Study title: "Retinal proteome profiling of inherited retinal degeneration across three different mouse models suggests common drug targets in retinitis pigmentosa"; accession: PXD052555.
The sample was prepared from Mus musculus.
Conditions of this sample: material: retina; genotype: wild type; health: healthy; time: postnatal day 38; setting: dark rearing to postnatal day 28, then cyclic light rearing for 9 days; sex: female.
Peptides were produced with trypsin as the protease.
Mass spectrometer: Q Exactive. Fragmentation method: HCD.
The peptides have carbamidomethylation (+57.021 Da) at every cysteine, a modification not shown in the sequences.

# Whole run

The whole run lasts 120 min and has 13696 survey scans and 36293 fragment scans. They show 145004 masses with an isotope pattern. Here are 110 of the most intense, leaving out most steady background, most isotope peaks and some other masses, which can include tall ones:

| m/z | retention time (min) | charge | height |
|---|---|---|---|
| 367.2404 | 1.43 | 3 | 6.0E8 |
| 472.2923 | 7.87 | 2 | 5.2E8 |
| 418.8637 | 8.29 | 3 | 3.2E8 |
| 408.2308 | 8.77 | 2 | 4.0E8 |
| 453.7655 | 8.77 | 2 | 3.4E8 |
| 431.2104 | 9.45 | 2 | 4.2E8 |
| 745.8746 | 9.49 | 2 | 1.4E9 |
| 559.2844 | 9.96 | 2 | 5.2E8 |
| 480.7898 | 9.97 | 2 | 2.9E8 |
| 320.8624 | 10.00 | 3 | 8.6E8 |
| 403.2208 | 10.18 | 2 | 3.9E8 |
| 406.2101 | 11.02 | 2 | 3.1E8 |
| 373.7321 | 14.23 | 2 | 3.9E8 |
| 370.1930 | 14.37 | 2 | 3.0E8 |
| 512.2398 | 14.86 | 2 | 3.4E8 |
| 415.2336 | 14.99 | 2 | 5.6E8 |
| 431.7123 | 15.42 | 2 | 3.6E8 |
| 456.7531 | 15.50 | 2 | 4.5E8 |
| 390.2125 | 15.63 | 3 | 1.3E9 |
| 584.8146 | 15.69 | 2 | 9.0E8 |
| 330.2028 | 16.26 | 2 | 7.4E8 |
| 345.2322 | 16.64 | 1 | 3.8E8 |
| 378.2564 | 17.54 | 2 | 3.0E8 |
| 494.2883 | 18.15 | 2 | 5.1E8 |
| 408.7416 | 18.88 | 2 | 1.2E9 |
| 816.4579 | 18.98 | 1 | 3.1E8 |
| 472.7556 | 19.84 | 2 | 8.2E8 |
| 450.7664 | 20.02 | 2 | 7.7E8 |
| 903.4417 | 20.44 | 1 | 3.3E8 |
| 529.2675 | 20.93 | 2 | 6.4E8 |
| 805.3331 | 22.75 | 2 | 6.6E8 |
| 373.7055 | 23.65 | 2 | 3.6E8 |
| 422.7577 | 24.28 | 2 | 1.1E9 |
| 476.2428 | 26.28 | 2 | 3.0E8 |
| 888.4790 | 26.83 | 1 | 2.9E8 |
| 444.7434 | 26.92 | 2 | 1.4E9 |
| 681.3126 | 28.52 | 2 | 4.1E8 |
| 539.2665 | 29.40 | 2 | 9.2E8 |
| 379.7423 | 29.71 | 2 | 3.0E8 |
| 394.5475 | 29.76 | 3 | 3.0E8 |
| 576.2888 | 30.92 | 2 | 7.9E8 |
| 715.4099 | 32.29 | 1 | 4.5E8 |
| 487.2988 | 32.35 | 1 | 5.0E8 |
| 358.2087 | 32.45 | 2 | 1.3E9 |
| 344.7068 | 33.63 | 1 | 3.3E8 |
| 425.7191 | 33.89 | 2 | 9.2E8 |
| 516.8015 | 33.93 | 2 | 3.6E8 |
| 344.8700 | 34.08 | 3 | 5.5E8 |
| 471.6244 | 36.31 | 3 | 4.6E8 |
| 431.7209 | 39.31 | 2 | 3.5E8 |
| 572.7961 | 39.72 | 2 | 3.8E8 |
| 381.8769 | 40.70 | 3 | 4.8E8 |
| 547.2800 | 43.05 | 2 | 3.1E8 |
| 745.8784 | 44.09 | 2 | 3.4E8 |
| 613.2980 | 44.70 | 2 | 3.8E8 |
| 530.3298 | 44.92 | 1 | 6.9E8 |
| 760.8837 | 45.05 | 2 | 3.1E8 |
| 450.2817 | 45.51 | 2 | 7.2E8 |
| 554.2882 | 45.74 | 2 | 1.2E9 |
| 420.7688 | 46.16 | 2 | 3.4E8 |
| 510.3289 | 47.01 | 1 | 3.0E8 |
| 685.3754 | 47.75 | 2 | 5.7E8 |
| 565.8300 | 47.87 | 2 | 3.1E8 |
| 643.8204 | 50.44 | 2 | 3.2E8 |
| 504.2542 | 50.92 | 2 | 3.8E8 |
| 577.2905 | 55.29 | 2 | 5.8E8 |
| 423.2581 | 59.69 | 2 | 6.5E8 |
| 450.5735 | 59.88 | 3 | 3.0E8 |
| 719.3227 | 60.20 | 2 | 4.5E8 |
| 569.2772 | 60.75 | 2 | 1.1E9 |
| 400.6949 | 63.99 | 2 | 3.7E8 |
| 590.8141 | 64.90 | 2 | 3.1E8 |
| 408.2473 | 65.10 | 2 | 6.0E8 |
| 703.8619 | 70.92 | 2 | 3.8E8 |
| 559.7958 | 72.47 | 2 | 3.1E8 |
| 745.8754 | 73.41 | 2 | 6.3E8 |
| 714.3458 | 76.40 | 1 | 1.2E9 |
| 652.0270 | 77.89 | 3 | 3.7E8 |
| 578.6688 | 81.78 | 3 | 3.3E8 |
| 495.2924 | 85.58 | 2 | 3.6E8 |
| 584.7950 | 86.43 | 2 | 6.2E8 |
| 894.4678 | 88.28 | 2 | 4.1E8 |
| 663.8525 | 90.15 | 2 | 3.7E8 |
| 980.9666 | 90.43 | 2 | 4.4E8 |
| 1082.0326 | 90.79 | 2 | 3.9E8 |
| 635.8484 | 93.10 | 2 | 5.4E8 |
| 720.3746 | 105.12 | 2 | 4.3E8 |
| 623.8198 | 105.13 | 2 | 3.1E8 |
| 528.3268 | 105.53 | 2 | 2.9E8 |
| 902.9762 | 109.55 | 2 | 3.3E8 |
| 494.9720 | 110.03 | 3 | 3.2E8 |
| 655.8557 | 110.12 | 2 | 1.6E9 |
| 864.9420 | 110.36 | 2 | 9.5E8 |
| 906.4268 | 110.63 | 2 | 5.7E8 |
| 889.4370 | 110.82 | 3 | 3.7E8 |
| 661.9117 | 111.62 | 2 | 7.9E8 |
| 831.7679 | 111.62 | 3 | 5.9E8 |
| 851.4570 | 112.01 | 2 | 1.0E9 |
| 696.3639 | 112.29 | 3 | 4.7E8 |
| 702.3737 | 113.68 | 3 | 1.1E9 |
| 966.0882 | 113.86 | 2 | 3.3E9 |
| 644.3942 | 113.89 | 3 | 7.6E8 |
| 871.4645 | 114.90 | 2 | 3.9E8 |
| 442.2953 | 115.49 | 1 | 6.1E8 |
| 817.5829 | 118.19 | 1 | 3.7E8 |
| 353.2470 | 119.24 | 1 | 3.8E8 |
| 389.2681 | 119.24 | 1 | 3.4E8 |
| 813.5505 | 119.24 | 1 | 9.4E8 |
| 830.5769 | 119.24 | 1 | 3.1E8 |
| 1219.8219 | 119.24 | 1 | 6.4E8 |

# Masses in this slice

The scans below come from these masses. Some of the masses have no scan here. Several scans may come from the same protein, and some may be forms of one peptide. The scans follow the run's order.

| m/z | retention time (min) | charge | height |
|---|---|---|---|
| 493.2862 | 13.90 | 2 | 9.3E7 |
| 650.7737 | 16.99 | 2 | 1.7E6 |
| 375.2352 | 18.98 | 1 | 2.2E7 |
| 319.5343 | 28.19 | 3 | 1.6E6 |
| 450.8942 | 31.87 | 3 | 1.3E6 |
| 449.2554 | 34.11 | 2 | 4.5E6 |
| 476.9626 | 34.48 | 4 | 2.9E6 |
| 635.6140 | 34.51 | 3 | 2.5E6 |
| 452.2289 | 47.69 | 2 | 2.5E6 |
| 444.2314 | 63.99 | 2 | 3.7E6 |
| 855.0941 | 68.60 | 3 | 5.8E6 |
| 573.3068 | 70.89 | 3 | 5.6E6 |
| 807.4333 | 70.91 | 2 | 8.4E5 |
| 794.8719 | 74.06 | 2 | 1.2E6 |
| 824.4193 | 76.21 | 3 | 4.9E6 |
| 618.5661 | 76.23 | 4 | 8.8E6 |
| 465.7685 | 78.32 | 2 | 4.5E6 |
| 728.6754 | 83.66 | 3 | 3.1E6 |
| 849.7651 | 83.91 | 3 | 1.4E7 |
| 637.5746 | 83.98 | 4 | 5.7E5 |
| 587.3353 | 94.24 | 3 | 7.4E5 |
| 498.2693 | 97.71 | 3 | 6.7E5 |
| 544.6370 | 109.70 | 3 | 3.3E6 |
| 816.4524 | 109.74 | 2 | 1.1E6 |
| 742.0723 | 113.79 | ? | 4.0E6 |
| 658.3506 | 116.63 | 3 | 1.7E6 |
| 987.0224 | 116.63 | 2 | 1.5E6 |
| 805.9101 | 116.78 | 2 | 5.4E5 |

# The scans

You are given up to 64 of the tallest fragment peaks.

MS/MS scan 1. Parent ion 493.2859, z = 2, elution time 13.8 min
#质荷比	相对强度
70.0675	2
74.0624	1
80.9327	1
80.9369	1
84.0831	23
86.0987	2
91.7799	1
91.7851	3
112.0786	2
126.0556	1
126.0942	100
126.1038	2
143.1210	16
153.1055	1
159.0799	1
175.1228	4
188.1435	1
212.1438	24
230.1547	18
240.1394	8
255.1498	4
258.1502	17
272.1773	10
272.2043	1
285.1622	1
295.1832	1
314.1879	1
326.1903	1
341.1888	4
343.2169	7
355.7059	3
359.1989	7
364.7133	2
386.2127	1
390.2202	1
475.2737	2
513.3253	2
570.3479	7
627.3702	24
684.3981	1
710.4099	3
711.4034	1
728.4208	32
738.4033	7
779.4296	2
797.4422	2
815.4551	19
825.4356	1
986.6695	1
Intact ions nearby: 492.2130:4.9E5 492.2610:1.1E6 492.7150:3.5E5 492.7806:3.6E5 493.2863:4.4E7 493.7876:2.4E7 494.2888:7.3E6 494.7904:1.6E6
Suggested sequence: GSLRRGSPR
Probability correct: 0.75
From: Uncharacterized protein (Q3TNM4), if the peptide is right
Matched peaks: 70.0675 (imm(P)), 86.0987 (imm(L/I)), 255.1498 (y2-NH3), 314.1879 (b6²⁺), 341.1888 (y3-H2O), 355.7059 (y6-H2O²⁺), 359.1989 (y3), 364.7133 (y6²⁺), 513.3253 (int SLRR), 570.3479 (b5), 627.3702 (b6), 710.4099 (y6-H2O), 711.4034 (y6-NH3), 728.4208 (y6)

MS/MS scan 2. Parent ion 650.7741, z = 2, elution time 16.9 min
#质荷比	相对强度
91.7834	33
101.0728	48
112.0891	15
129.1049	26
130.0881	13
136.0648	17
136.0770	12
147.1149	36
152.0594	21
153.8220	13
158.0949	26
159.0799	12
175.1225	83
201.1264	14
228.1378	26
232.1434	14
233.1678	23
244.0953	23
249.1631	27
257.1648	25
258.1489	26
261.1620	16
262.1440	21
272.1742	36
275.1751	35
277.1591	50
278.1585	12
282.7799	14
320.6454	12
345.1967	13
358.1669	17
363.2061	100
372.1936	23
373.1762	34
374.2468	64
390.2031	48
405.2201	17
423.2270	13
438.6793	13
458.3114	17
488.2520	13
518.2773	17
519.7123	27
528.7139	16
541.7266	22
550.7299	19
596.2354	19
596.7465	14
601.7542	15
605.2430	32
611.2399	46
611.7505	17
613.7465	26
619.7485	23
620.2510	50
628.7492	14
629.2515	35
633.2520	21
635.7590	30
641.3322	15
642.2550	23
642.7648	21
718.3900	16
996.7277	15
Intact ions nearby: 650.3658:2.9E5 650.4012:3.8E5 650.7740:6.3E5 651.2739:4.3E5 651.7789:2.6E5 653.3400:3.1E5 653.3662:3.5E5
Suggested sequence: unassigned

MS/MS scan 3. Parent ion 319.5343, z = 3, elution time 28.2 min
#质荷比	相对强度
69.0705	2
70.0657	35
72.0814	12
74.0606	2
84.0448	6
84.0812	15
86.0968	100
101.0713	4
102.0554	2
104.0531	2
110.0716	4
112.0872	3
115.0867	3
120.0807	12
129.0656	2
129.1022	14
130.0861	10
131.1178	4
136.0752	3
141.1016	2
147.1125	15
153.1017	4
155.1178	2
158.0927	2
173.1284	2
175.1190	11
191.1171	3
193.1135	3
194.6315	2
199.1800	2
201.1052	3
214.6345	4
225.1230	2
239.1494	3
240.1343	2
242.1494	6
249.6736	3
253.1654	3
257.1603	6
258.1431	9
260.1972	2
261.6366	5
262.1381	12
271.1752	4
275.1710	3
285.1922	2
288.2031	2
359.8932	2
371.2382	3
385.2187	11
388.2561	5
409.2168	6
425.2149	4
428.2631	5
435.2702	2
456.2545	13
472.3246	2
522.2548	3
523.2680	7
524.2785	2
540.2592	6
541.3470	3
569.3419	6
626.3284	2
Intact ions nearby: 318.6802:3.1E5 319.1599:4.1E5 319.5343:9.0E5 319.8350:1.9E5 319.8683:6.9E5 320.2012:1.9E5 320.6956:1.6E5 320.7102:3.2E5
Suggested sequence: IRDALIQK
Probability correct: 0.99
From: Protein IMPACT (Impact, O55091)
Matched peaks: 74.0606 (y1²⁺), 84.0448 (imm(Q-NH3)), 84.0812 (imm(K-NH3)), 86.0968 (imm(L/I)), 101.0713 (imm(Q)), 112.0872 (imm(R-NH3)), 129.1022 (y1-H2O), 130.0861 (y1-NH3), 147.1125 (y1), 193.1135 (b3²⁺), 194.6315 (y3²⁺), 242.1494 (int IQ), 253.1654 (b2-NH3), 257.1603 (y2-H2O), 258.1431 (y2-NH3), 275.1710 (y2), 385.2187 (b3), 388.2561 (y3), 428.2631 (a4), 456.2545 (b4), 541.3470 (a5), 569.3419 (b5)

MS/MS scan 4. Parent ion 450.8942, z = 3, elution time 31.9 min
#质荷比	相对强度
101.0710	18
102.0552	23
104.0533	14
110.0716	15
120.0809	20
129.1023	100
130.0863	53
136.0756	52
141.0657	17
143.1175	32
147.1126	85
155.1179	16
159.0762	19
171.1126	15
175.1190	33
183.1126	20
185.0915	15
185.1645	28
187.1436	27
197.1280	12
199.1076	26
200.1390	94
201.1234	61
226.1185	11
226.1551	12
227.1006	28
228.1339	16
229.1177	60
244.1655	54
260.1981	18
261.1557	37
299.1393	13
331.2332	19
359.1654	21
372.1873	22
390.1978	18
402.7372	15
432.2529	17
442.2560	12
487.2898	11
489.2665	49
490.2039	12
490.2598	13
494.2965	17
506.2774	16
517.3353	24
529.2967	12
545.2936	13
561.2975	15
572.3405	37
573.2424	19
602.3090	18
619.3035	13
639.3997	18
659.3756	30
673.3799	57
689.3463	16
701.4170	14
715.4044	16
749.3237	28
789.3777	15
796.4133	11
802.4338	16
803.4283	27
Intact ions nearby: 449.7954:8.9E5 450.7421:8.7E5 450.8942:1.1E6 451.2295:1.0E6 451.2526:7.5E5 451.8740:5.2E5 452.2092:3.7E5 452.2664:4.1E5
Suggested sequence: SRDMTTGIVENK
Probability correct: 0.99
From: Guanine nucleotide-binding protein G(z) subunit alpha (Gnaz, O70443)
Matched peaks: 102.0552 (imm(E)), 104.0533 (imm(M)), 129.1023 (y1-H2O), 130.0863 (y1-NH3), 147.1126 (y1), 261.1557 (y2), 359.1654 (b3), 372.1873 (y3-H2O), 390.1978 (y3), 489.2665 (y4), 490.2039 (b4), 573.2424 (b5-H2O), 659.3756 (y6), 749.3237 (b7)

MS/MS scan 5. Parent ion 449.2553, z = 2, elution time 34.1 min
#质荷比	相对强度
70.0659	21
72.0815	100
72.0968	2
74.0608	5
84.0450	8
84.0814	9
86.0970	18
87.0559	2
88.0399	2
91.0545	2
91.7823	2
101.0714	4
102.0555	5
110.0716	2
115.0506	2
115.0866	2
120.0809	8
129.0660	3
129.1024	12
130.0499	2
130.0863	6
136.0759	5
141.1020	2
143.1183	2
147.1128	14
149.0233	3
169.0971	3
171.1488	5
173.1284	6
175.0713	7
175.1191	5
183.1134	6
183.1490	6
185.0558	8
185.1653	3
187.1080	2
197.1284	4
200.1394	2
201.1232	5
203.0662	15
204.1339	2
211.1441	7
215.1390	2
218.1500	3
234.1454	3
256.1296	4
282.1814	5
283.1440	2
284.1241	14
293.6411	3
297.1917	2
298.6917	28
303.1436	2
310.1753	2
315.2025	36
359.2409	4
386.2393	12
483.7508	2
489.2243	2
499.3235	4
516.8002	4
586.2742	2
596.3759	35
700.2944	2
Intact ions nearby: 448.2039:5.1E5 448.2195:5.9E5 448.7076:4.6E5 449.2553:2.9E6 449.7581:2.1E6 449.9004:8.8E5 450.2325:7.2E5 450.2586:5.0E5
Suggested sequence: DSVPLAPAK
Probability correct: 0.99
From: Microtubule-associated protein 6 (Map6, Q7TSJ2)
Matched peaks: 70.0659 (imm(P)), 72.0815 (imm(V)), 84.0814 (imm(K-NH3)), 86.0970 (imm(L/I)), 88.0399 (a1), 129.1024 (y1-H2O), 130.0863 (y1-NH3), 141.1020 (int AP-CO), 147.1128 (y1), 169.0971 (int AP), 175.0713 (a2), 183.1490 (int PL-CO), 185.0558 (b2-H2O), 187.1080 (int SV), 197.1284 (int VP), 200.1394 (y2-H2O), 201.1232 (y2-NH3), 203.0662 (b2), 211.1441 (int PL), 218.1500 (y2), 282.1814 (int PLA), 284.1241 (b3-H2O), 297.1917 (y3-H2O), 298.6917 (y6²⁺), 315.2025 (y3), 386.2393 (y4), 499.3235 (y5), 596.3759 (y6)

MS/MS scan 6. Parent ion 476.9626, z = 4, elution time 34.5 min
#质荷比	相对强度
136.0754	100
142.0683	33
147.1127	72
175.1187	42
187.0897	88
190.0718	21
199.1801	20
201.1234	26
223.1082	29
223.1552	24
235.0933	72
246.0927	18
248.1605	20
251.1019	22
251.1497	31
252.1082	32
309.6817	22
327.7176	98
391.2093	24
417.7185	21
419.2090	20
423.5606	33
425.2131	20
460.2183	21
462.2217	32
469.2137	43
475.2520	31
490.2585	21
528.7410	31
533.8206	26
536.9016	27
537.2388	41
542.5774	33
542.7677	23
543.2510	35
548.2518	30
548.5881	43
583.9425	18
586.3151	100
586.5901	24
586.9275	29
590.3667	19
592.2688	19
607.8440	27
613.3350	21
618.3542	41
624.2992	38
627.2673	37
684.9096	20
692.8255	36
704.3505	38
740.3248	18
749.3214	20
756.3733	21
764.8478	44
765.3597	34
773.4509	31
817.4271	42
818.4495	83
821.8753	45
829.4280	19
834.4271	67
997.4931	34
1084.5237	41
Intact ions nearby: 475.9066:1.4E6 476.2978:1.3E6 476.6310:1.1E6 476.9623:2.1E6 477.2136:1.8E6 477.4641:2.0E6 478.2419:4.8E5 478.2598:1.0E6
Suggested sequence: MMNGSHYSYSESRVEK
Probability correct: 0.99
From: Parkinson disease protein 7 homolog (Park7, Q99LX0)
Matched peaks: 136.0754 (imm(Y)), 147.1127 (y1), 235.0933 (a2), 309.6817 (y5²⁺), 417.7185 (y7²⁺), 462.2217 (y11³⁺), 542.7677 (y9²⁺), 548.2518 (y14³⁺), 548.5881 (y14³⁺ isotope), 618.3542 (y5), 624.2992 (y10²⁺), 692.8255 (y11²⁺), 764.8478 (y13²⁺), 821.8753 (y14²⁺), 834.4271 (y7), 997.4931 (y8), 1084.5237 (y9)

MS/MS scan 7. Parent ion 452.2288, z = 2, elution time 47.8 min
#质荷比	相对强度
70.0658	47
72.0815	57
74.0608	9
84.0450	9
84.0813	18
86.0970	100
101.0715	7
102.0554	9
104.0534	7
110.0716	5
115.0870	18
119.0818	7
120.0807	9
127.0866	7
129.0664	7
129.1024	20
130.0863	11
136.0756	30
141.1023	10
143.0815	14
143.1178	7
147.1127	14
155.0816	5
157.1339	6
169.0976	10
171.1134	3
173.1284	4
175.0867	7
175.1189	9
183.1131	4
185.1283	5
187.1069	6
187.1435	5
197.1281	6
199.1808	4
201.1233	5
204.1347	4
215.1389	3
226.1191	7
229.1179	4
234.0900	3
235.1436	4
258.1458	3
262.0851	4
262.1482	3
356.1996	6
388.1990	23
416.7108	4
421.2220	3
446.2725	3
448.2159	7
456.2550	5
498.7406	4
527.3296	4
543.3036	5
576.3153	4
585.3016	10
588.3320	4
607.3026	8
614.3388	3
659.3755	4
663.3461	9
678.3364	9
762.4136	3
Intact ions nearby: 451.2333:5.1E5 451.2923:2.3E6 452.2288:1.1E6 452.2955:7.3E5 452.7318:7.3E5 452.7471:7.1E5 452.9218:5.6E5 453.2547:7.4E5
Suggested sequence: AGPAWM[Oxidation]VR
Probability correct: 0.99
From: Microtubule-associated protein 6 (Map6, Q7TSJ2)
Matched peaks: 70.0658 (imm(P)), 72.0815 (imm(V)), 101.0715 (a2), 104.0534 (imm(M)), 129.0664 (b2), 175.1189 (y1), 226.1191 (b3), 356.1996 (y6-CH4SO²⁺), 388.1990 (y6²⁺), 416.7108 (y7²⁺), 421.2220 (y3), 543.3036 (y4-CH4SO), 607.3026 (y4), 614.3388 (y5-CH4SO), 678.3364 (y5)

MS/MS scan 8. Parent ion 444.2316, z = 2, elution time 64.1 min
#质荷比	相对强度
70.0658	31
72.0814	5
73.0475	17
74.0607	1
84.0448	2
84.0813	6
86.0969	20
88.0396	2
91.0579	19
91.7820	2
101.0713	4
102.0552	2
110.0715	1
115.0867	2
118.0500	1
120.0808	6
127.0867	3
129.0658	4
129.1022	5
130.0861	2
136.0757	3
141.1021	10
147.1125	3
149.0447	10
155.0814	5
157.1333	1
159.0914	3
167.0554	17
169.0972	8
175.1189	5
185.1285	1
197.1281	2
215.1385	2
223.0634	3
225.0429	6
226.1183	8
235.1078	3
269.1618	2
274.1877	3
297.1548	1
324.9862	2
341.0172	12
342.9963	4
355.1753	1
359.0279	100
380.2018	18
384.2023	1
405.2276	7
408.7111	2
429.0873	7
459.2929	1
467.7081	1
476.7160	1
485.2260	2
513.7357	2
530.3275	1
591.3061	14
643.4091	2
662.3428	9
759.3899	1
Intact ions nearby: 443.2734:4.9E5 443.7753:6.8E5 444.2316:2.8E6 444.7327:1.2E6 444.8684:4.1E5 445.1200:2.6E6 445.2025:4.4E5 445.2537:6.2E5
Compared with scan 7, this peptide measures about 15.99 Da lighter. The peaks in common include scan 7's b2, b3 and y1. Shifted by that mass, divided by the ion's charge: that scan's y3 to 405.2276, y4 to 591.3061, y5 to 662.3428, y6²⁺ to 380.2018, y7²⁺ to 408.7111.
Suggested sequence: AGPAWMVR
Probability correct: 0.99
From: Microtubule-associated protein 6 (Map6, Q7TSJ2)
Matched peaks: 70.0658 (imm(P)), 72.0814 (imm(V)), 101.0713 (a2), 129.0658 (b2), 159.0914 (imm(W)), 175.1189 (y1), 226.1183 (b3), 269.1618 (a4), 274.1877 (y2), 297.1548 (b4), 355.1753 (int PAW), 380.2018 (y6²⁺), 405.2276 (y3), 408.7111 (y7²⁺), 591.3061 (y4), 662.3428 (y5), 759.3899 (y6)

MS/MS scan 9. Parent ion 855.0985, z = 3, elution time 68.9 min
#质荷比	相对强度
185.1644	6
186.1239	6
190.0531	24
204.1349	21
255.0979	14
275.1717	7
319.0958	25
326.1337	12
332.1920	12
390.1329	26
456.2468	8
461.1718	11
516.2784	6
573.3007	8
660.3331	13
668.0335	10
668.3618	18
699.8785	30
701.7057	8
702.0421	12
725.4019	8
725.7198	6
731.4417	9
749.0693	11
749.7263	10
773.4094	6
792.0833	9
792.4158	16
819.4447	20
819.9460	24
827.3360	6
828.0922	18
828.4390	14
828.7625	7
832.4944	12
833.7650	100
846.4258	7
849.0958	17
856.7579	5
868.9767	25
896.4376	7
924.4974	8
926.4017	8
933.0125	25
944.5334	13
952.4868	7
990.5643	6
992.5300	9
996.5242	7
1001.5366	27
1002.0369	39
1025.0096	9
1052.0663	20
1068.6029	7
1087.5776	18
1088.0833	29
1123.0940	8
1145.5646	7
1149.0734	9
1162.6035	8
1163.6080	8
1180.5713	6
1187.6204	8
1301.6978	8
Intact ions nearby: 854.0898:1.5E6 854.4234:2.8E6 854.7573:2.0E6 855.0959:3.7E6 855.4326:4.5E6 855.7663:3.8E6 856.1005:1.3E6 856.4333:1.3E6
Suggested sequence: [Acetyl]-M[Oxidation]EAATHQVGMAGPRPVVLSGPSGAGK
Probability correct: 0.99
From: Guanylate kinase (Guk1, E9Q7K1)
Matched peaks: 186.1239 (y2-H2O), 190.0531 (b1), 204.1349 (y2), 255.0979 (b2-CH4SO), 275.1717 (y3), 319.0958 (b2), 326.1337 (b3-CH4SO), 332.1920 (y4), 390.1329 (b3), 461.1718 (b4), 516.2784 (y6), 573.3007 (y7), 660.3331 (y8), 725.4019 (y16²⁺), 749.0693 (y24³⁺), 773.4094 (y9), 792.0833 (y25³⁺), 792.4158 (y25³⁺ isotope), 819.4447 (y18²⁺), 819.9460 (y18²⁺ isotope), 827.3360 (b7), 833.7650 (prec-CH4SO³⁺), 849.0958 (prec-H2O³⁺), 868.9767 (y19²⁺), 924.4974 (y20-NH3²⁺), 926.4017 (b8), 933.0125 (y20²⁺), 952.4868 (b18²⁺), 992.5300 (y21-H2O²⁺), 1001.5366 (y21²⁺), 1002.0369 (y21²⁺ isotope), 1052.0663 (y22²⁺), 1068.6029 (y12), 1087.5776 (y23²⁺), 1088.0833 (y23²⁺ isotope), 1123.0940 (y24²⁺), 1180.5713 (b24²⁺), 1187.6204 (y25²⁺)

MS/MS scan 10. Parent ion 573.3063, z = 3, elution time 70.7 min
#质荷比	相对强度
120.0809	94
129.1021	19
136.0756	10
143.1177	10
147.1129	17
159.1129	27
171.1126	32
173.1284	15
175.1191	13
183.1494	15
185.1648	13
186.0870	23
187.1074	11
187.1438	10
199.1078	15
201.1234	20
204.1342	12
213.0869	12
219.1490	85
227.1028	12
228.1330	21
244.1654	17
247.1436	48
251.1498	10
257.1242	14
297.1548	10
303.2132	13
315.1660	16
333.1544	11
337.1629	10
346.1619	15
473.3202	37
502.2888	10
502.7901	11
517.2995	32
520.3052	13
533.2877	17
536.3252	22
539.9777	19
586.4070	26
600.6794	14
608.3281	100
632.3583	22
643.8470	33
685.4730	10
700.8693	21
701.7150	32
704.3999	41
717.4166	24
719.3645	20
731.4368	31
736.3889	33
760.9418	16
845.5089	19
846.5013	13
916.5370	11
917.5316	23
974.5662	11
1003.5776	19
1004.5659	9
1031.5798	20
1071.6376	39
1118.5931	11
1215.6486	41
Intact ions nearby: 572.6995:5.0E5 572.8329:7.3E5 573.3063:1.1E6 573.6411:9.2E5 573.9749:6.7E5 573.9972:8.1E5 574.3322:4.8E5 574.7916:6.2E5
Suggested sequence: VFANAPDSACVIGLRK
Probability correct: 0.99
From: ATP-dependent 6-phosphofructokinase, liver type (Pfkl, P12382)
Matched peaks: 120.0809 (imm(F)), 129.1021 (y1-H2O), 143.1177 (int IG-CO), 147.1129 (y1), 171.1126 (int IG), 186.0870 (int AN), 213.0869 (int PD), 219.1490 (a2), 247.1436 (b2), 257.1242 (int ANA), 303.2132 (y2), 333.1544 (int FAN), 473.3202 (y4), 502.2888 (y9²⁺), 502.7901 (y9²⁺ isotope), 586.4070 (y5), 608.3281 (y11²⁺), 643.8470 (y12²⁺), 685.4730 (y6), 700.8693 (y13²⁺), 736.3889 (y14²⁺), 845.5089 (y7), 916.5370 (y8), 1003.5776 (y9), 1118.5931 (y10), 1215.6486 (y11)

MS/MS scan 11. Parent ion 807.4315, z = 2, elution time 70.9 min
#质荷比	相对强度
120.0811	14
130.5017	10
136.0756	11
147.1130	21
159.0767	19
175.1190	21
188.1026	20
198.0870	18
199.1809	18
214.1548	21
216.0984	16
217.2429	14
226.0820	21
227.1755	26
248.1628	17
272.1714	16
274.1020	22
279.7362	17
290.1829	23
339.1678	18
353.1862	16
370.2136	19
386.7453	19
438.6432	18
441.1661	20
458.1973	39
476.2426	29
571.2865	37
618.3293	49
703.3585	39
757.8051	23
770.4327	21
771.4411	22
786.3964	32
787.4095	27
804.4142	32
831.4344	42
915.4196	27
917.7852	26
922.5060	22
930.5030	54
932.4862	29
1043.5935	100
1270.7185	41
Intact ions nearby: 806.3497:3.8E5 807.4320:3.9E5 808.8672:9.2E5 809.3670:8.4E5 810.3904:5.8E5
Suggested sequence: NTQNILVQNLSGGQK
Probability correct: 0.99
From: ABC-type organic anion transporter ABCA8A (Abca8a, Q8K442)
Matched peaks: 147.1130 (y1), 188.1026 (a2), 198.0870 (b2-H2O), 216.0984 (b2), 458.1973 (b4), 476.2426 (y5), 571.2865 (b5), 831.4344 (y8), 930.5030 (y9), 1043.5935 (y10), 1270.7185 (y12)

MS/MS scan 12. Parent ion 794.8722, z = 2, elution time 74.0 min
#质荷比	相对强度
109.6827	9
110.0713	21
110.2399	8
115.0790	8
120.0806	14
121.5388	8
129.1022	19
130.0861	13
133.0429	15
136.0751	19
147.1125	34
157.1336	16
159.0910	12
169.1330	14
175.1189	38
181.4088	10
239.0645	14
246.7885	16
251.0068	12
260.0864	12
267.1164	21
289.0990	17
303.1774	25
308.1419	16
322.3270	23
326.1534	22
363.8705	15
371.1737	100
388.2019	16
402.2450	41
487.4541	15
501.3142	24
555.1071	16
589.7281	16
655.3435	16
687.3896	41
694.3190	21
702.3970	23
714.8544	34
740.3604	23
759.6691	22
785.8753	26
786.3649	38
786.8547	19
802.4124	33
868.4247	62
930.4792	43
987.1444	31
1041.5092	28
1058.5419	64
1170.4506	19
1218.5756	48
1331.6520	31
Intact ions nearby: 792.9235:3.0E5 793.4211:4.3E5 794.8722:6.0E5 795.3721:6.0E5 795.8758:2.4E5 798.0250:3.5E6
Suggested sequence: CPLCQQDWVVQR
Probability correct: 0.99
From: RING-box protein 2 (Rnf7, Q9WTZ1)
Matched peaks: 133.0429 (a1), 159.0910 (imm(W)), 175.1189 (y1), 289.0990 (int CQ), 303.1774 (y2), 371.1737 (b3), 402.2450 (y3), 501.3142 (y4), 687.3896 (y5), 714.8544 (y11²⁺), 785.8753 (prec-H2O²⁺), 786.3649 (prec-NH3²⁺), 802.4124 (y6), 930.4792 (y7), 1041.5092 (y8-NH3), 1058.5419 (y8), 1218.5756 (y9), 1331.6520 (y10)

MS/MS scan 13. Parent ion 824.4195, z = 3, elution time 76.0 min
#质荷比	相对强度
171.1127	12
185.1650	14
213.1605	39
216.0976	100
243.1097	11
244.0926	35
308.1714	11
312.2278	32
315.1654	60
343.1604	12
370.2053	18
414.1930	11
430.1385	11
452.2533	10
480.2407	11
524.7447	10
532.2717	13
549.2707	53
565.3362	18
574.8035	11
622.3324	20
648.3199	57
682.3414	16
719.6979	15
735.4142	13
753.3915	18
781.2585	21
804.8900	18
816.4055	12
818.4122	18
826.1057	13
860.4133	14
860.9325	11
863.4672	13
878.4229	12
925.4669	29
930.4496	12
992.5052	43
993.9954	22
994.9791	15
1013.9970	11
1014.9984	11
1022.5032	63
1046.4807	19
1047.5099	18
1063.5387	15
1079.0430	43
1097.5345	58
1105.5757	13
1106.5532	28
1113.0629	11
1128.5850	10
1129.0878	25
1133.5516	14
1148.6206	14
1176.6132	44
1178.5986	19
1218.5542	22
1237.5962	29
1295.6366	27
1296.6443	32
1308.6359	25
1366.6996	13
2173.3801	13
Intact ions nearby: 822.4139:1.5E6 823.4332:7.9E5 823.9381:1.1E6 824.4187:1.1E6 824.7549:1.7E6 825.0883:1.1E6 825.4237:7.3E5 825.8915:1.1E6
Suggested sequence: TNVLGHLQQGGAPTPFDRNYGTK
Probability correct: 0.90
From: ATP-dependent 6-phosphofructokinase, liver type (Pfkl, P12382)
Matched peaks: 171.1127 (int LG), 185.1650 (int VL-CO), 213.1605 (int VL), 216.0976 (b2), 243.1097 (int QGG), 308.1714 (int LGH), 315.1654 (b3), 370.2053 (int LQQ), 549.2707 (y9²⁺), 622.3324 (b6), 648.3199 (y11²⁺), 719.6979 (y20³⁺), 735.4142 (b7), 804.8900 (y15²⁺), 818.4122 (prec-H2O³⁺), 860.4133 (y16-NH3²⁺), 863.4672 (b8), 925.4669 (y17²⁺), 993.9954 (y18²⁺), 1013.9970 (y19-NH3²⁺), 1022.5032 (y19²⁺), 1079.0430 (y20²⁺), 1097.5345 (y9), 1105.5757 (b11), 1128.5850 (y21²⁺), 1129.0878 (y21²⁺ isotope), 1148.6206 (a12), 1176.6132 (b12), 1295.6366 (y11), 1296.6443 (y11 isotope)

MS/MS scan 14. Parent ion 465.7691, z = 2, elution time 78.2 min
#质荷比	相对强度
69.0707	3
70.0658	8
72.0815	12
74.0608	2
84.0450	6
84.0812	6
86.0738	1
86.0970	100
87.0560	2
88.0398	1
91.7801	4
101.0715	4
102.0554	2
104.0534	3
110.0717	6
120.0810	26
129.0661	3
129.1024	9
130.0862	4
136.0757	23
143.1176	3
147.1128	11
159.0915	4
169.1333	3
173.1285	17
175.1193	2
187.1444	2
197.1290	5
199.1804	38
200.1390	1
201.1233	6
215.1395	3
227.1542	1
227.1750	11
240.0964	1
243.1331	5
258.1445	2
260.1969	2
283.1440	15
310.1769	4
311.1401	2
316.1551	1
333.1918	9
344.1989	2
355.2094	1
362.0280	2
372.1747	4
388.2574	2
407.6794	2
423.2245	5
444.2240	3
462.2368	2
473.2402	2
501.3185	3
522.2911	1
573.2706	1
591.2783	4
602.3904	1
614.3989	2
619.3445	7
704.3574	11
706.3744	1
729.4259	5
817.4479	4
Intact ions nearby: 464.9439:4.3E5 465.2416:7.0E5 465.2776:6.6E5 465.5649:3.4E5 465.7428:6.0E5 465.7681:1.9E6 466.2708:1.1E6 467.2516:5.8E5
Suggested sequence: ILIEEWK
Probability correct: 0.99
From: Glucosidase 2 subunit beta (Prkcsh, O08795)
Matched peaks: 84.0450 (imm(E-H2O)), 84.0812 (imm(K-NH3)), 86.0970 (imm(L/I)), 102.0554 (imm(E)), 129.1024 (y1-H2O), 130.0862 (y1-NH3), 147.1128 (y1), 159.0915 (imm(W)), 199.1804 (a2), 215.1395 (int IE-CO), 227.1750 (b2), 243.1331 (int IE), 333.1918 (y2), 372.1747 (int IEE), 444.2240 (y3-H2O), 462.2368 (y3), 573.2706 (y4-H2O), 591.2783 (y4), 704.3574 (y5), 817.4479 (y6)

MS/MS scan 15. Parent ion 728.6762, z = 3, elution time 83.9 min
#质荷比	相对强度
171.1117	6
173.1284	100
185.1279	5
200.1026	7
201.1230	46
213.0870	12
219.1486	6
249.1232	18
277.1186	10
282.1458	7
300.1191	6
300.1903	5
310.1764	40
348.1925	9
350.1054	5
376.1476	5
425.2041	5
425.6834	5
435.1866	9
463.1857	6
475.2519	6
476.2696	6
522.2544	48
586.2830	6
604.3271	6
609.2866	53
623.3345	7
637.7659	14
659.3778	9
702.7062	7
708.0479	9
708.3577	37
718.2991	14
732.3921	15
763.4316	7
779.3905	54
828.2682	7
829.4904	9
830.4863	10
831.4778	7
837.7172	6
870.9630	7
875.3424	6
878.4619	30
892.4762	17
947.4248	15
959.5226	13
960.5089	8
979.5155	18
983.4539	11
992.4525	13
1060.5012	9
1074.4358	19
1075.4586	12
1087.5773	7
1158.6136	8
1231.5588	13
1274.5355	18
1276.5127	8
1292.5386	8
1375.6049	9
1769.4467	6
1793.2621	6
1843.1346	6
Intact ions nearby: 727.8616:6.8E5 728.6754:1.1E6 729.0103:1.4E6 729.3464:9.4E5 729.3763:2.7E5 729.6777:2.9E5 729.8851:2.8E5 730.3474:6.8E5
Suggested sequence: TVFVGHTGDCMSLAVSPDYK
Probability correct: 0.99
From: Guanine nucleotide-binding protein G(I)/G(S)/G(T) subunit beta-3 (Gnb3, Q61011)
Matched peaks: 171.1117 (int AV), 173.1284 (a2), 185.1279 (int LA), 201.1230 (b2), 213.0870 (int PD), 300.1191 (int SPD), 310.1764 (y2), 348.1925 (b3), 376.1476 (int PDY), 425.2041 (y3), 463.1857 (int SPDY), 522.2544 (y4), 609.2866 (y5), 623.3345 (b6-H2O), 637.7659 (b12-H2O²⁺), 708.3577 (y6), 779.3905 (y7), 892.4762 (y8), 979.5155 (y9), 983.4539 (y18-H2O²⁺), 992.4525 (y18²⁺), 1274.5355 (b12-H2O), 1292.5386 (b12)

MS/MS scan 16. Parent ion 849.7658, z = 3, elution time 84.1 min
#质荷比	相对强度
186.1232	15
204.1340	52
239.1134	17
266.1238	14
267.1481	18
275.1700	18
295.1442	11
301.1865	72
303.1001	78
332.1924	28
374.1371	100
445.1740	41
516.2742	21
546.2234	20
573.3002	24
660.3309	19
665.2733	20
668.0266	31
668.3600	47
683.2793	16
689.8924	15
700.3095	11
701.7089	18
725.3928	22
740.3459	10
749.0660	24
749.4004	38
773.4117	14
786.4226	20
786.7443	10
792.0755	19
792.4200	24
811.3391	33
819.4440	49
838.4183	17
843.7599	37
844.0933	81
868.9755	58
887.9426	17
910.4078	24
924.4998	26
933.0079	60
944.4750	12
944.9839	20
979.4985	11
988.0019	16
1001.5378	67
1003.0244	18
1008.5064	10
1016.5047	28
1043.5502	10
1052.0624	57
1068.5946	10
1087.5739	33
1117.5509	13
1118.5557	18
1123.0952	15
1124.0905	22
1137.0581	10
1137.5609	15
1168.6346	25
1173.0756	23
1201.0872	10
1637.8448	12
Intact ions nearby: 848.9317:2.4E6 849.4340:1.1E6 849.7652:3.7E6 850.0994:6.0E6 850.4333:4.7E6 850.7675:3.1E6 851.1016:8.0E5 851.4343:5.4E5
Compared with scan 9, the neutral mass is about 16.00 Da lighter. Shared peaks include that scan's y19²⁺, y20²⁺, y21²⁺, y22²⁺, y23²⁺, y24²⁺, y24³⁺ and y25³⁺. Moved by the same mass: scan 9's b2 to 303.1001, b3 to 374.1371, b4 to 445.1740, b7 to 811.3391, b8 to 910.4078.
Suggested sequence: [Acetyl]-MEAATHQVGMAGPRPVVLSGPSGAGK
Probability correct: 0.99
From: Guanylate kinase (Guk1, E9Q7K1)
Matched peaks: 186.1232 (y2-H2O), 204.1340 (y2), 239.1134 (int TH), 266.1238 (int HQ), 275.1700 (y3), 303.1001 (b2), 332.1924 (y4), 374.1371 (b3), 445.1740 (b4), 516.2742 (y6), 546.2234 (b5), 573.3002 (y7), 660.3309 (y8), 665.2733 (b6-H2O), 683.2793 (b6), 689.8924 (y15²⁺), 740.3459 (b14²⁺), 749.0660 (y24³⁺), 749.4004 (y24³⁺ isotope), 773.4117 (y9), 792.0755 (y25³⁺), 811.3391 (b7), 819.4440 (y18²⁺), 838.4183 (b16²⁺), 843.7599 (prec-H2O³⁺), 844.0933 (prec-NH3³⁺), 868.9755 (y19²⁺), 887.9426 (b17²⁺), 910.4078 (b8), 924.4998 (y20-NH3²⁺), 933.0079 (y20²⁺), 944.4750 (b18²⁺), 944.9839 (b18²⁺ isotope), 979.4985 (b19-NH3²⁺), 988.0019 (b19²⁺), 1001.5378 (y21²⁺), 1016.5047 (b20²⁺), 1043.5502 (y22-NH3²⁺), 1052.0624 (y22²⁺), 1068.5946 (y12), 1087.5739 (y23²⁺), 1123.0952 (y24²⁺), 1137.0581 (b23²⁺), 1137.5609 (b23²⁺ isotope), 1201.0872 (b25²⁺)

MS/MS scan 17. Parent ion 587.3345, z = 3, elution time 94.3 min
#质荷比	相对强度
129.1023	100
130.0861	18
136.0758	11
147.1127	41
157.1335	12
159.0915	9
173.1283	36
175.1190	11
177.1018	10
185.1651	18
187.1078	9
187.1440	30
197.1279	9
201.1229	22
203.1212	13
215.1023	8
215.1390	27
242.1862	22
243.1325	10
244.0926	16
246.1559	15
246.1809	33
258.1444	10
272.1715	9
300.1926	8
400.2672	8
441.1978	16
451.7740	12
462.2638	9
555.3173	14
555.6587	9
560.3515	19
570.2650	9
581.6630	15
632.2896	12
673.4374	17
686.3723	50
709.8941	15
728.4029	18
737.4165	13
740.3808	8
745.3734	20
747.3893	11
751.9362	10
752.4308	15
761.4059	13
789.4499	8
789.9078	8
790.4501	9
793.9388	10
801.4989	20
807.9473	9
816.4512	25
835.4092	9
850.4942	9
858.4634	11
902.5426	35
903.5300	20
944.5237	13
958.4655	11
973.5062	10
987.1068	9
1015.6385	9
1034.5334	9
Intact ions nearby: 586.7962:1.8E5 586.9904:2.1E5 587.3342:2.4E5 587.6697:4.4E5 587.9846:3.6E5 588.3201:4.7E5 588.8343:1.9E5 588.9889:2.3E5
Suggested sequence: KETSADILTQIGRSLK
Probability correct: 0.99
From: Voltage-gated monoatomic cation channel TMEM109 (Tmem109, Q3UBX0)
Matched peaks: 129.1023 (y1-H2O), 130.0861 (y1-NH3), 147.1127 (y1), 215.1023 (b4-NH3²⁺), 242.1862 (y2-H2O), 258.1444 (b2), 451.7740 (y8²⁺), 560.3515 (y5), 581.6630 (prec-NH3³⁺), 632.2896 (b6), 673.4374 (y6), 745.3734 (b7), 751.9362 (y14²⁺), 752.4308 (y14²⁺ isotope), 801.4989 (y7), 807.9473 (y15-NH3²⁺), 816.4512 (y15²⁺), 858.4634 (b8), 902.5426 (y8), 1015.6385 (y9)

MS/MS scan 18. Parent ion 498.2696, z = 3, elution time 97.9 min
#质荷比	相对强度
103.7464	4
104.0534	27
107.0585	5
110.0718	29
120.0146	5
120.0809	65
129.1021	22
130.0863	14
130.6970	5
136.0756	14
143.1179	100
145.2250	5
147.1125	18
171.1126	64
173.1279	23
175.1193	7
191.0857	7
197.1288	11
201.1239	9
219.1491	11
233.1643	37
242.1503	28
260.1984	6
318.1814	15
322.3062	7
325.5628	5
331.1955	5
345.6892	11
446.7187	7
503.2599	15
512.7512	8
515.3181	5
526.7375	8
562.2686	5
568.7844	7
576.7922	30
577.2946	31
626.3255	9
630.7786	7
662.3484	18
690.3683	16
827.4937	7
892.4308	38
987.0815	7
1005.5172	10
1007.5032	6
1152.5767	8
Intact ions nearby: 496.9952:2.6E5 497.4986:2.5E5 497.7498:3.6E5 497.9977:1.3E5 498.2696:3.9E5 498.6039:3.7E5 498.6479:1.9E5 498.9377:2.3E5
Suggested sequence: GLAVFISDIRNCK
Probability correct: 0.99
From: AP-2 complex subunit alpha-1 (Ap2a1, P17426) (or a close relative)
Matched peaks: 120.0809 (imm(F)), 129.1021 (y1-H2O), 130.0863 (y1-NH3), 143.1179 (a2), 147.1125 (y1), 171.1126 (b2), 173.1279 (int IS-CO), 201.1239 (int IS), 242.1503 (b3), 318.1814 (int AVF), 345.6892 (y5²⁺), 446.7187 (y7²⁺), 503.2599 (y8²⁺), 576.7922 (y9²⁺), 577.2946 (y4), 626.3255 (y10²⁺), 690.3683 (y5), 892.4308 (y7), 1005.5172 (y8), 1152.5767 (y9)

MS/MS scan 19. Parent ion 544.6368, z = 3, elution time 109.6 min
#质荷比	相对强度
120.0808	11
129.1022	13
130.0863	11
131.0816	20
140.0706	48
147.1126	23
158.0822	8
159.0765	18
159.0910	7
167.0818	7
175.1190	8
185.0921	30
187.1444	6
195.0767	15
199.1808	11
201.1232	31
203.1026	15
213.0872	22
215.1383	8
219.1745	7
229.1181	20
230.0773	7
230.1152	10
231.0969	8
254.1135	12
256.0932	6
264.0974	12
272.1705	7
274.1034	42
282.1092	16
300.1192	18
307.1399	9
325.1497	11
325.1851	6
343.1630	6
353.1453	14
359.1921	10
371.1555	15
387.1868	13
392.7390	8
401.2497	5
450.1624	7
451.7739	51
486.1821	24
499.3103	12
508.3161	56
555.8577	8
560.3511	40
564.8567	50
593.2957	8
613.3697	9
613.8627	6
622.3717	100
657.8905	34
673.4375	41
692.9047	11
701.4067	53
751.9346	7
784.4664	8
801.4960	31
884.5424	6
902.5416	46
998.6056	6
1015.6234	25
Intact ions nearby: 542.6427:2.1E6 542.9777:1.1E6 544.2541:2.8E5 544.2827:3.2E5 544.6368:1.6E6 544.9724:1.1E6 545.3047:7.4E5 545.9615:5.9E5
Compared with scan 17, the neutral mass is about 128.09 Da lighter. Shared peaks include that scan's y1, y5, y6, y7, y8, y8²⁺, y9 and y14²⁺.
Suggested sequence: ETSADILTQIGRSLK
Probability correct: 0.99
From: Voltage-gated monoatomic cation channel TMEM109 (Tmem109, Q3UBX0)
Matched peaks: 129.1022 (y1-H2O), 130.0863 (y1-NH3), 131.0816 (int SA-CO), 147.1126 (y1), 159.0765 (int SA), 187.1444 (int LT-CO), 201.1232 (int SL), 203.1026 (a2), 213.0872 (b2-H2O), 215.1383 (int LT), 229.1181 (int DI), 230.1152 (int TQ), 231.0969 (b2), 256.0932 (int SAD-H2O), 274.1034 (int SAD), 300.1192 (b3-H2O), 371.1555 (b4-H2O), 387.1868 (int SADI), 392.7390 (y7-NH3²⁺), 401.2497 (y7²⁺), 451.7739 (y8²⁺), 486.1821 (b5-H2O), 499.3103 (y9-H2O²⁺), 508.3161 (y9²⁺), 555.8577 (y10-H2O²⁺), 560.3511 (y5), 564.8567 (y10²⁺), 613.3697 (y11-H2O²⁺), 613.8627 (y11-NH3²⁺), 622.3717 (y11²⁺), 657.8905 (y12²⁺), 673.4375 (y6), 701.4067 (y13²⁺), 751.9346 (y14²⁺), 784.4664 (y7-NH3), 801.4960 (y7), 902.5416 (y8), 998.6056 (y9-NH3), 1015.6234 (y9)

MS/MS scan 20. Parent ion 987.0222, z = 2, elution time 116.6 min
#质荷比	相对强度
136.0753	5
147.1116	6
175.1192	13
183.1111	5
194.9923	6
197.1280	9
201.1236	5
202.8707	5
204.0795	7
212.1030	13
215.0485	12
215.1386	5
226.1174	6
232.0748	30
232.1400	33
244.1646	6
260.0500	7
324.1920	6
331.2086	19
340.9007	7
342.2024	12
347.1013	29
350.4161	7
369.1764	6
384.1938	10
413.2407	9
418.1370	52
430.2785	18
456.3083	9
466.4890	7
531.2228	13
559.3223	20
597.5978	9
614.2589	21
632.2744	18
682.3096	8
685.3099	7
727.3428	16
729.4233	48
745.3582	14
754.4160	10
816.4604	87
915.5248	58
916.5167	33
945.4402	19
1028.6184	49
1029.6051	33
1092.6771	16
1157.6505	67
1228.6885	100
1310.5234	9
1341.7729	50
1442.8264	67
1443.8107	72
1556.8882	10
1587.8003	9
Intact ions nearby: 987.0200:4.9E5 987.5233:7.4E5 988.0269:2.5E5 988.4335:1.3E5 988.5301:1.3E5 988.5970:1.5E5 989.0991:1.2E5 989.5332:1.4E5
Suggested sequence: ACADITLAELVSGLEVVGR
Probability correct: 0.98
From: Guanine nucleotide-binding protein G(I)/G(S)/G(T) subunit beta-3 (Gnb3, Q61011)
Matched peaks: 175.1192 (y1), 197.1280 (int IT-H2O), 204.0795 (a2), 215.1386 (int IT), 232.0748 (b2), 232.1400 (y2), 324.1920 (int ELV-H2O), 331.2086 (y3), 342.2024 (int ELV), 347.1013 (int CAD), 413.2407 (int AELV), 418.1370 (b4), 430.2785 (y4), 531.2228 (b5), 559.3223 (y5), 614.2589 (b6-H2O), 632.2744 (b6), 727.3428 (b7-H2O), 729.4233 (y7), 745.3582 (b7), 816.4604 (y8), 915.5248 (y9), 945.4402 (b9), 1028.6184 (y10), 1157.6505 (y11), 1228.6885 (y12), 1341.7729 (y13), 1442.8264 (y14)

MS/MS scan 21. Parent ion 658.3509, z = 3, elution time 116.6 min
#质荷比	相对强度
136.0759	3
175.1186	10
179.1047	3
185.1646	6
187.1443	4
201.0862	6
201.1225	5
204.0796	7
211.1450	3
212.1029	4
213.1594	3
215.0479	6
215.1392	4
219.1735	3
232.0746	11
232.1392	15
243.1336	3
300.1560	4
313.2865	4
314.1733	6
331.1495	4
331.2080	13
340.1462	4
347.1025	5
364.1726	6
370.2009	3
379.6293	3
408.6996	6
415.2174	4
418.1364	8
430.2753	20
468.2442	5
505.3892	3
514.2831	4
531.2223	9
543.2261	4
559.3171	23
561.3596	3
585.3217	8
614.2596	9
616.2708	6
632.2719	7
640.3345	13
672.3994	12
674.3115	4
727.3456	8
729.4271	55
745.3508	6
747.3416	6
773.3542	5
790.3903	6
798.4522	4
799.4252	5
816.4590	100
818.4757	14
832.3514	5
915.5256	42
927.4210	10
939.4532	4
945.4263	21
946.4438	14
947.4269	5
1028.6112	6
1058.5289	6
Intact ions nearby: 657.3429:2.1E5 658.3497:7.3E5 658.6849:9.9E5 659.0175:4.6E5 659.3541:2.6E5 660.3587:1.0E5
The same neutral mass as scan 20, in a different charge state and at about the same time. Shared peaks include that scan's y2, y3, y4, y5, y7, y8, y9 and y10.
Suggested sequence: ACADITLAELVSGLEVVGR
Probability correct: 0.99
From: Guanine nucleotide-binding protein G(I)/G(S)/G(T) subunit beta-3 (Gnb3, Q61011)
Matched peaks: 175.1186 (y1), 185.1646 (int LV-CO), 187.1443 (int IT-CO), 201.0862 (int AE), 204.0796 (a2), 213.1594 (int LV), 215.1392 (int IT), 232.0746 (b2), 232.1392 (y2), 243.1336 (int EL), 300.1560 (int ADI), 331.2080 (y3), 347.1025 (int CAD), 415.2174 (int TLAE), 418.1364 (b4), 430.2753 (y4), 531.2223 (b5), 559.3171 (y5), 614.2596 (b6-H2O), 632.2719 (b6), 672.3994 (y6), 727.3456 (b7-H2O), 729.4271 (y7), 745.3508 (b7), 798.4522 (y8-H2O), 799.4252 (y8-NH3), 816.4590 (y8), 915.5256 (y9), 927.4210 (b9-H2O), 945.4263 (b9), 1028.6112 (y10), 1058.5289 (b10)

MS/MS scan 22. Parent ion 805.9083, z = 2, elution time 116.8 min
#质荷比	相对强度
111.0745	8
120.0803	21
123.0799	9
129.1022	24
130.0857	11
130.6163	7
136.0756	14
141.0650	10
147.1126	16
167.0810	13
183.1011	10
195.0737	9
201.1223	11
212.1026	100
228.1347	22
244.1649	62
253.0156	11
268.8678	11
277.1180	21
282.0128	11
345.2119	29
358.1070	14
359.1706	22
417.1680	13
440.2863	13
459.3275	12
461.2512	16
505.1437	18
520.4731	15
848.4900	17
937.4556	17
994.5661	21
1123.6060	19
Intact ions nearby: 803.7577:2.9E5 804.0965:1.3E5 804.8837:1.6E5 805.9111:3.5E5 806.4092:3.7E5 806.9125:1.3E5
Suggested sequence: PNFEEFFEILTPK
Probability correct: 0.99
From: Guanylate cyclase soluble subunit alpha-1 (Gucy1a1, Q9ERL9)
Matched peaks: 120.0803 (imm(F)), 129.1022 (y1-H2O), 130.0857 (y1-NH3), 147.1126 (y1), 195.0737 (b2-NH3), 212.1026 (b2), 244.1649 (y2), 277.1180 (int FE), 345.2119 (y3), 359.1706 (b3), 440.2863 (y4-H2O), 994.5661 (y8), 1123.6060 (y9)

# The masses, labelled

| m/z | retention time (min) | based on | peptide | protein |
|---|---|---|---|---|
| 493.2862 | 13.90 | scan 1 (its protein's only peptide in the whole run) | GSLRRGSPR (uncertain) | Uncharacterized protein (Q3TNM4), if the peptide is right (rests on one peptide) |
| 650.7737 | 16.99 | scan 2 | unknown | - |
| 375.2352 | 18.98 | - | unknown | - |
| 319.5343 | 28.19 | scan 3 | IRDALIQK | Impact |
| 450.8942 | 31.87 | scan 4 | SRDMTTGIVENK | Gnaz |
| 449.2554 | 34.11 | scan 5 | DSVPLAPAK | Map6 |
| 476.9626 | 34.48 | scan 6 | MMNGSHYSYSESRVEK | Park7 |
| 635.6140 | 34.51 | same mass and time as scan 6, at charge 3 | MMNGSHYSYSESRVEK | Park7 |
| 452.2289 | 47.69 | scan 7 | AGPAWM[Oxidation]VR | Map6 |
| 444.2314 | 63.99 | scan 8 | AGPAWMVR | Map6 |
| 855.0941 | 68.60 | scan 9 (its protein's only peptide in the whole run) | [Acetyl]-M[Oxidation]EAATHQVGMAGPRPVVLSGPSGAGK | Guk1 (rests on one peptide) |
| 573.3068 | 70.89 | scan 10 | VFANAPDSACVIGLRK | Pfkl |
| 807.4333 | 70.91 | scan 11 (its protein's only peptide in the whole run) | NTQNILVQNLSGGQK | Abca8a (rests on one peptide) |
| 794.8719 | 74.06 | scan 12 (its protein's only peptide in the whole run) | CPLCQQDWVVQR | Rnf7 (rests on one peptide) |
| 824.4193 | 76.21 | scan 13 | TNVLGHLQQGGAPTPFDRNYGTK | Pfkl |
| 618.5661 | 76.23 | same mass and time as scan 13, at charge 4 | TNVLGHLQQGGAPTPFDRNYGTK | Pfkl |
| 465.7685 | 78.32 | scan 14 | ILIEEWK | Prkcsh |
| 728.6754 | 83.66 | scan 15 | TVFVGHTGDCMSLAVSPDYK | Gnb3 |
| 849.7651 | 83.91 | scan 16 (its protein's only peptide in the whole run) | [Acetyl]-MEAATHQVGMAGPRPVVLSGPSGAGK | Guk1 (rests on one peptide) |
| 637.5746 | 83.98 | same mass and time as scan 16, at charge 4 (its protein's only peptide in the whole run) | [Acetyl]-MEAATHQVGMAGPRPVVLSGPSGAGK | Guk1 (rests on one peptide) |
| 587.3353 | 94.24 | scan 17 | KETSADILTQIGRSLK | Tmem109 |
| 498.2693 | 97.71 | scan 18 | GLAVFISDIRNCK | Ap2a1 (or a close relative) |
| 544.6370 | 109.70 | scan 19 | ETSADILTQIGRSLK | Tmem109 |
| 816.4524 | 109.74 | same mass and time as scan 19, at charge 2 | ETSADILTQIGRSLK | Tmem109 |
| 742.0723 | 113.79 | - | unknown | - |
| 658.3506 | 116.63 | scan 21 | ACADITLAELVSGLEVVGR | Gnb3 |
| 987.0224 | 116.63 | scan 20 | ACADITLAELVSGLEVVGR | Gnb3 |
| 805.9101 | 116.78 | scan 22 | PNFEEFFEILTPK | Gucy1a1 |

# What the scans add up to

- Scans 5, 7 and 8: 2 peptides of Microtubule-associated protein 6 (Map6, Q7TSJ2). These scans cover residues 377-384 and 676-684 of its 906 residues.
- Scans 10 and 13: 2 peptides of ATP-dependent 6-phosphofructokinase, liver type (Pfkl, P12382). These scans cover residues 655-677 and 699-714 of its 780 residues.
- Scans 15, 20 and 21: 2 peptides of Guanine nucleotide-binding protein G(I)/G(S)/G(T) subunit beta-3 (Gnb3, Q61011). These scans cover residues 24-42 and 178-197 of its 340 residues.
- Scans 17 and 19: 2 peptides of Voltage-gated monoatomic cation channel TMEM109 (Tmem109, Q3UBX0). These scans cover residues 47-62 of its 243 residues.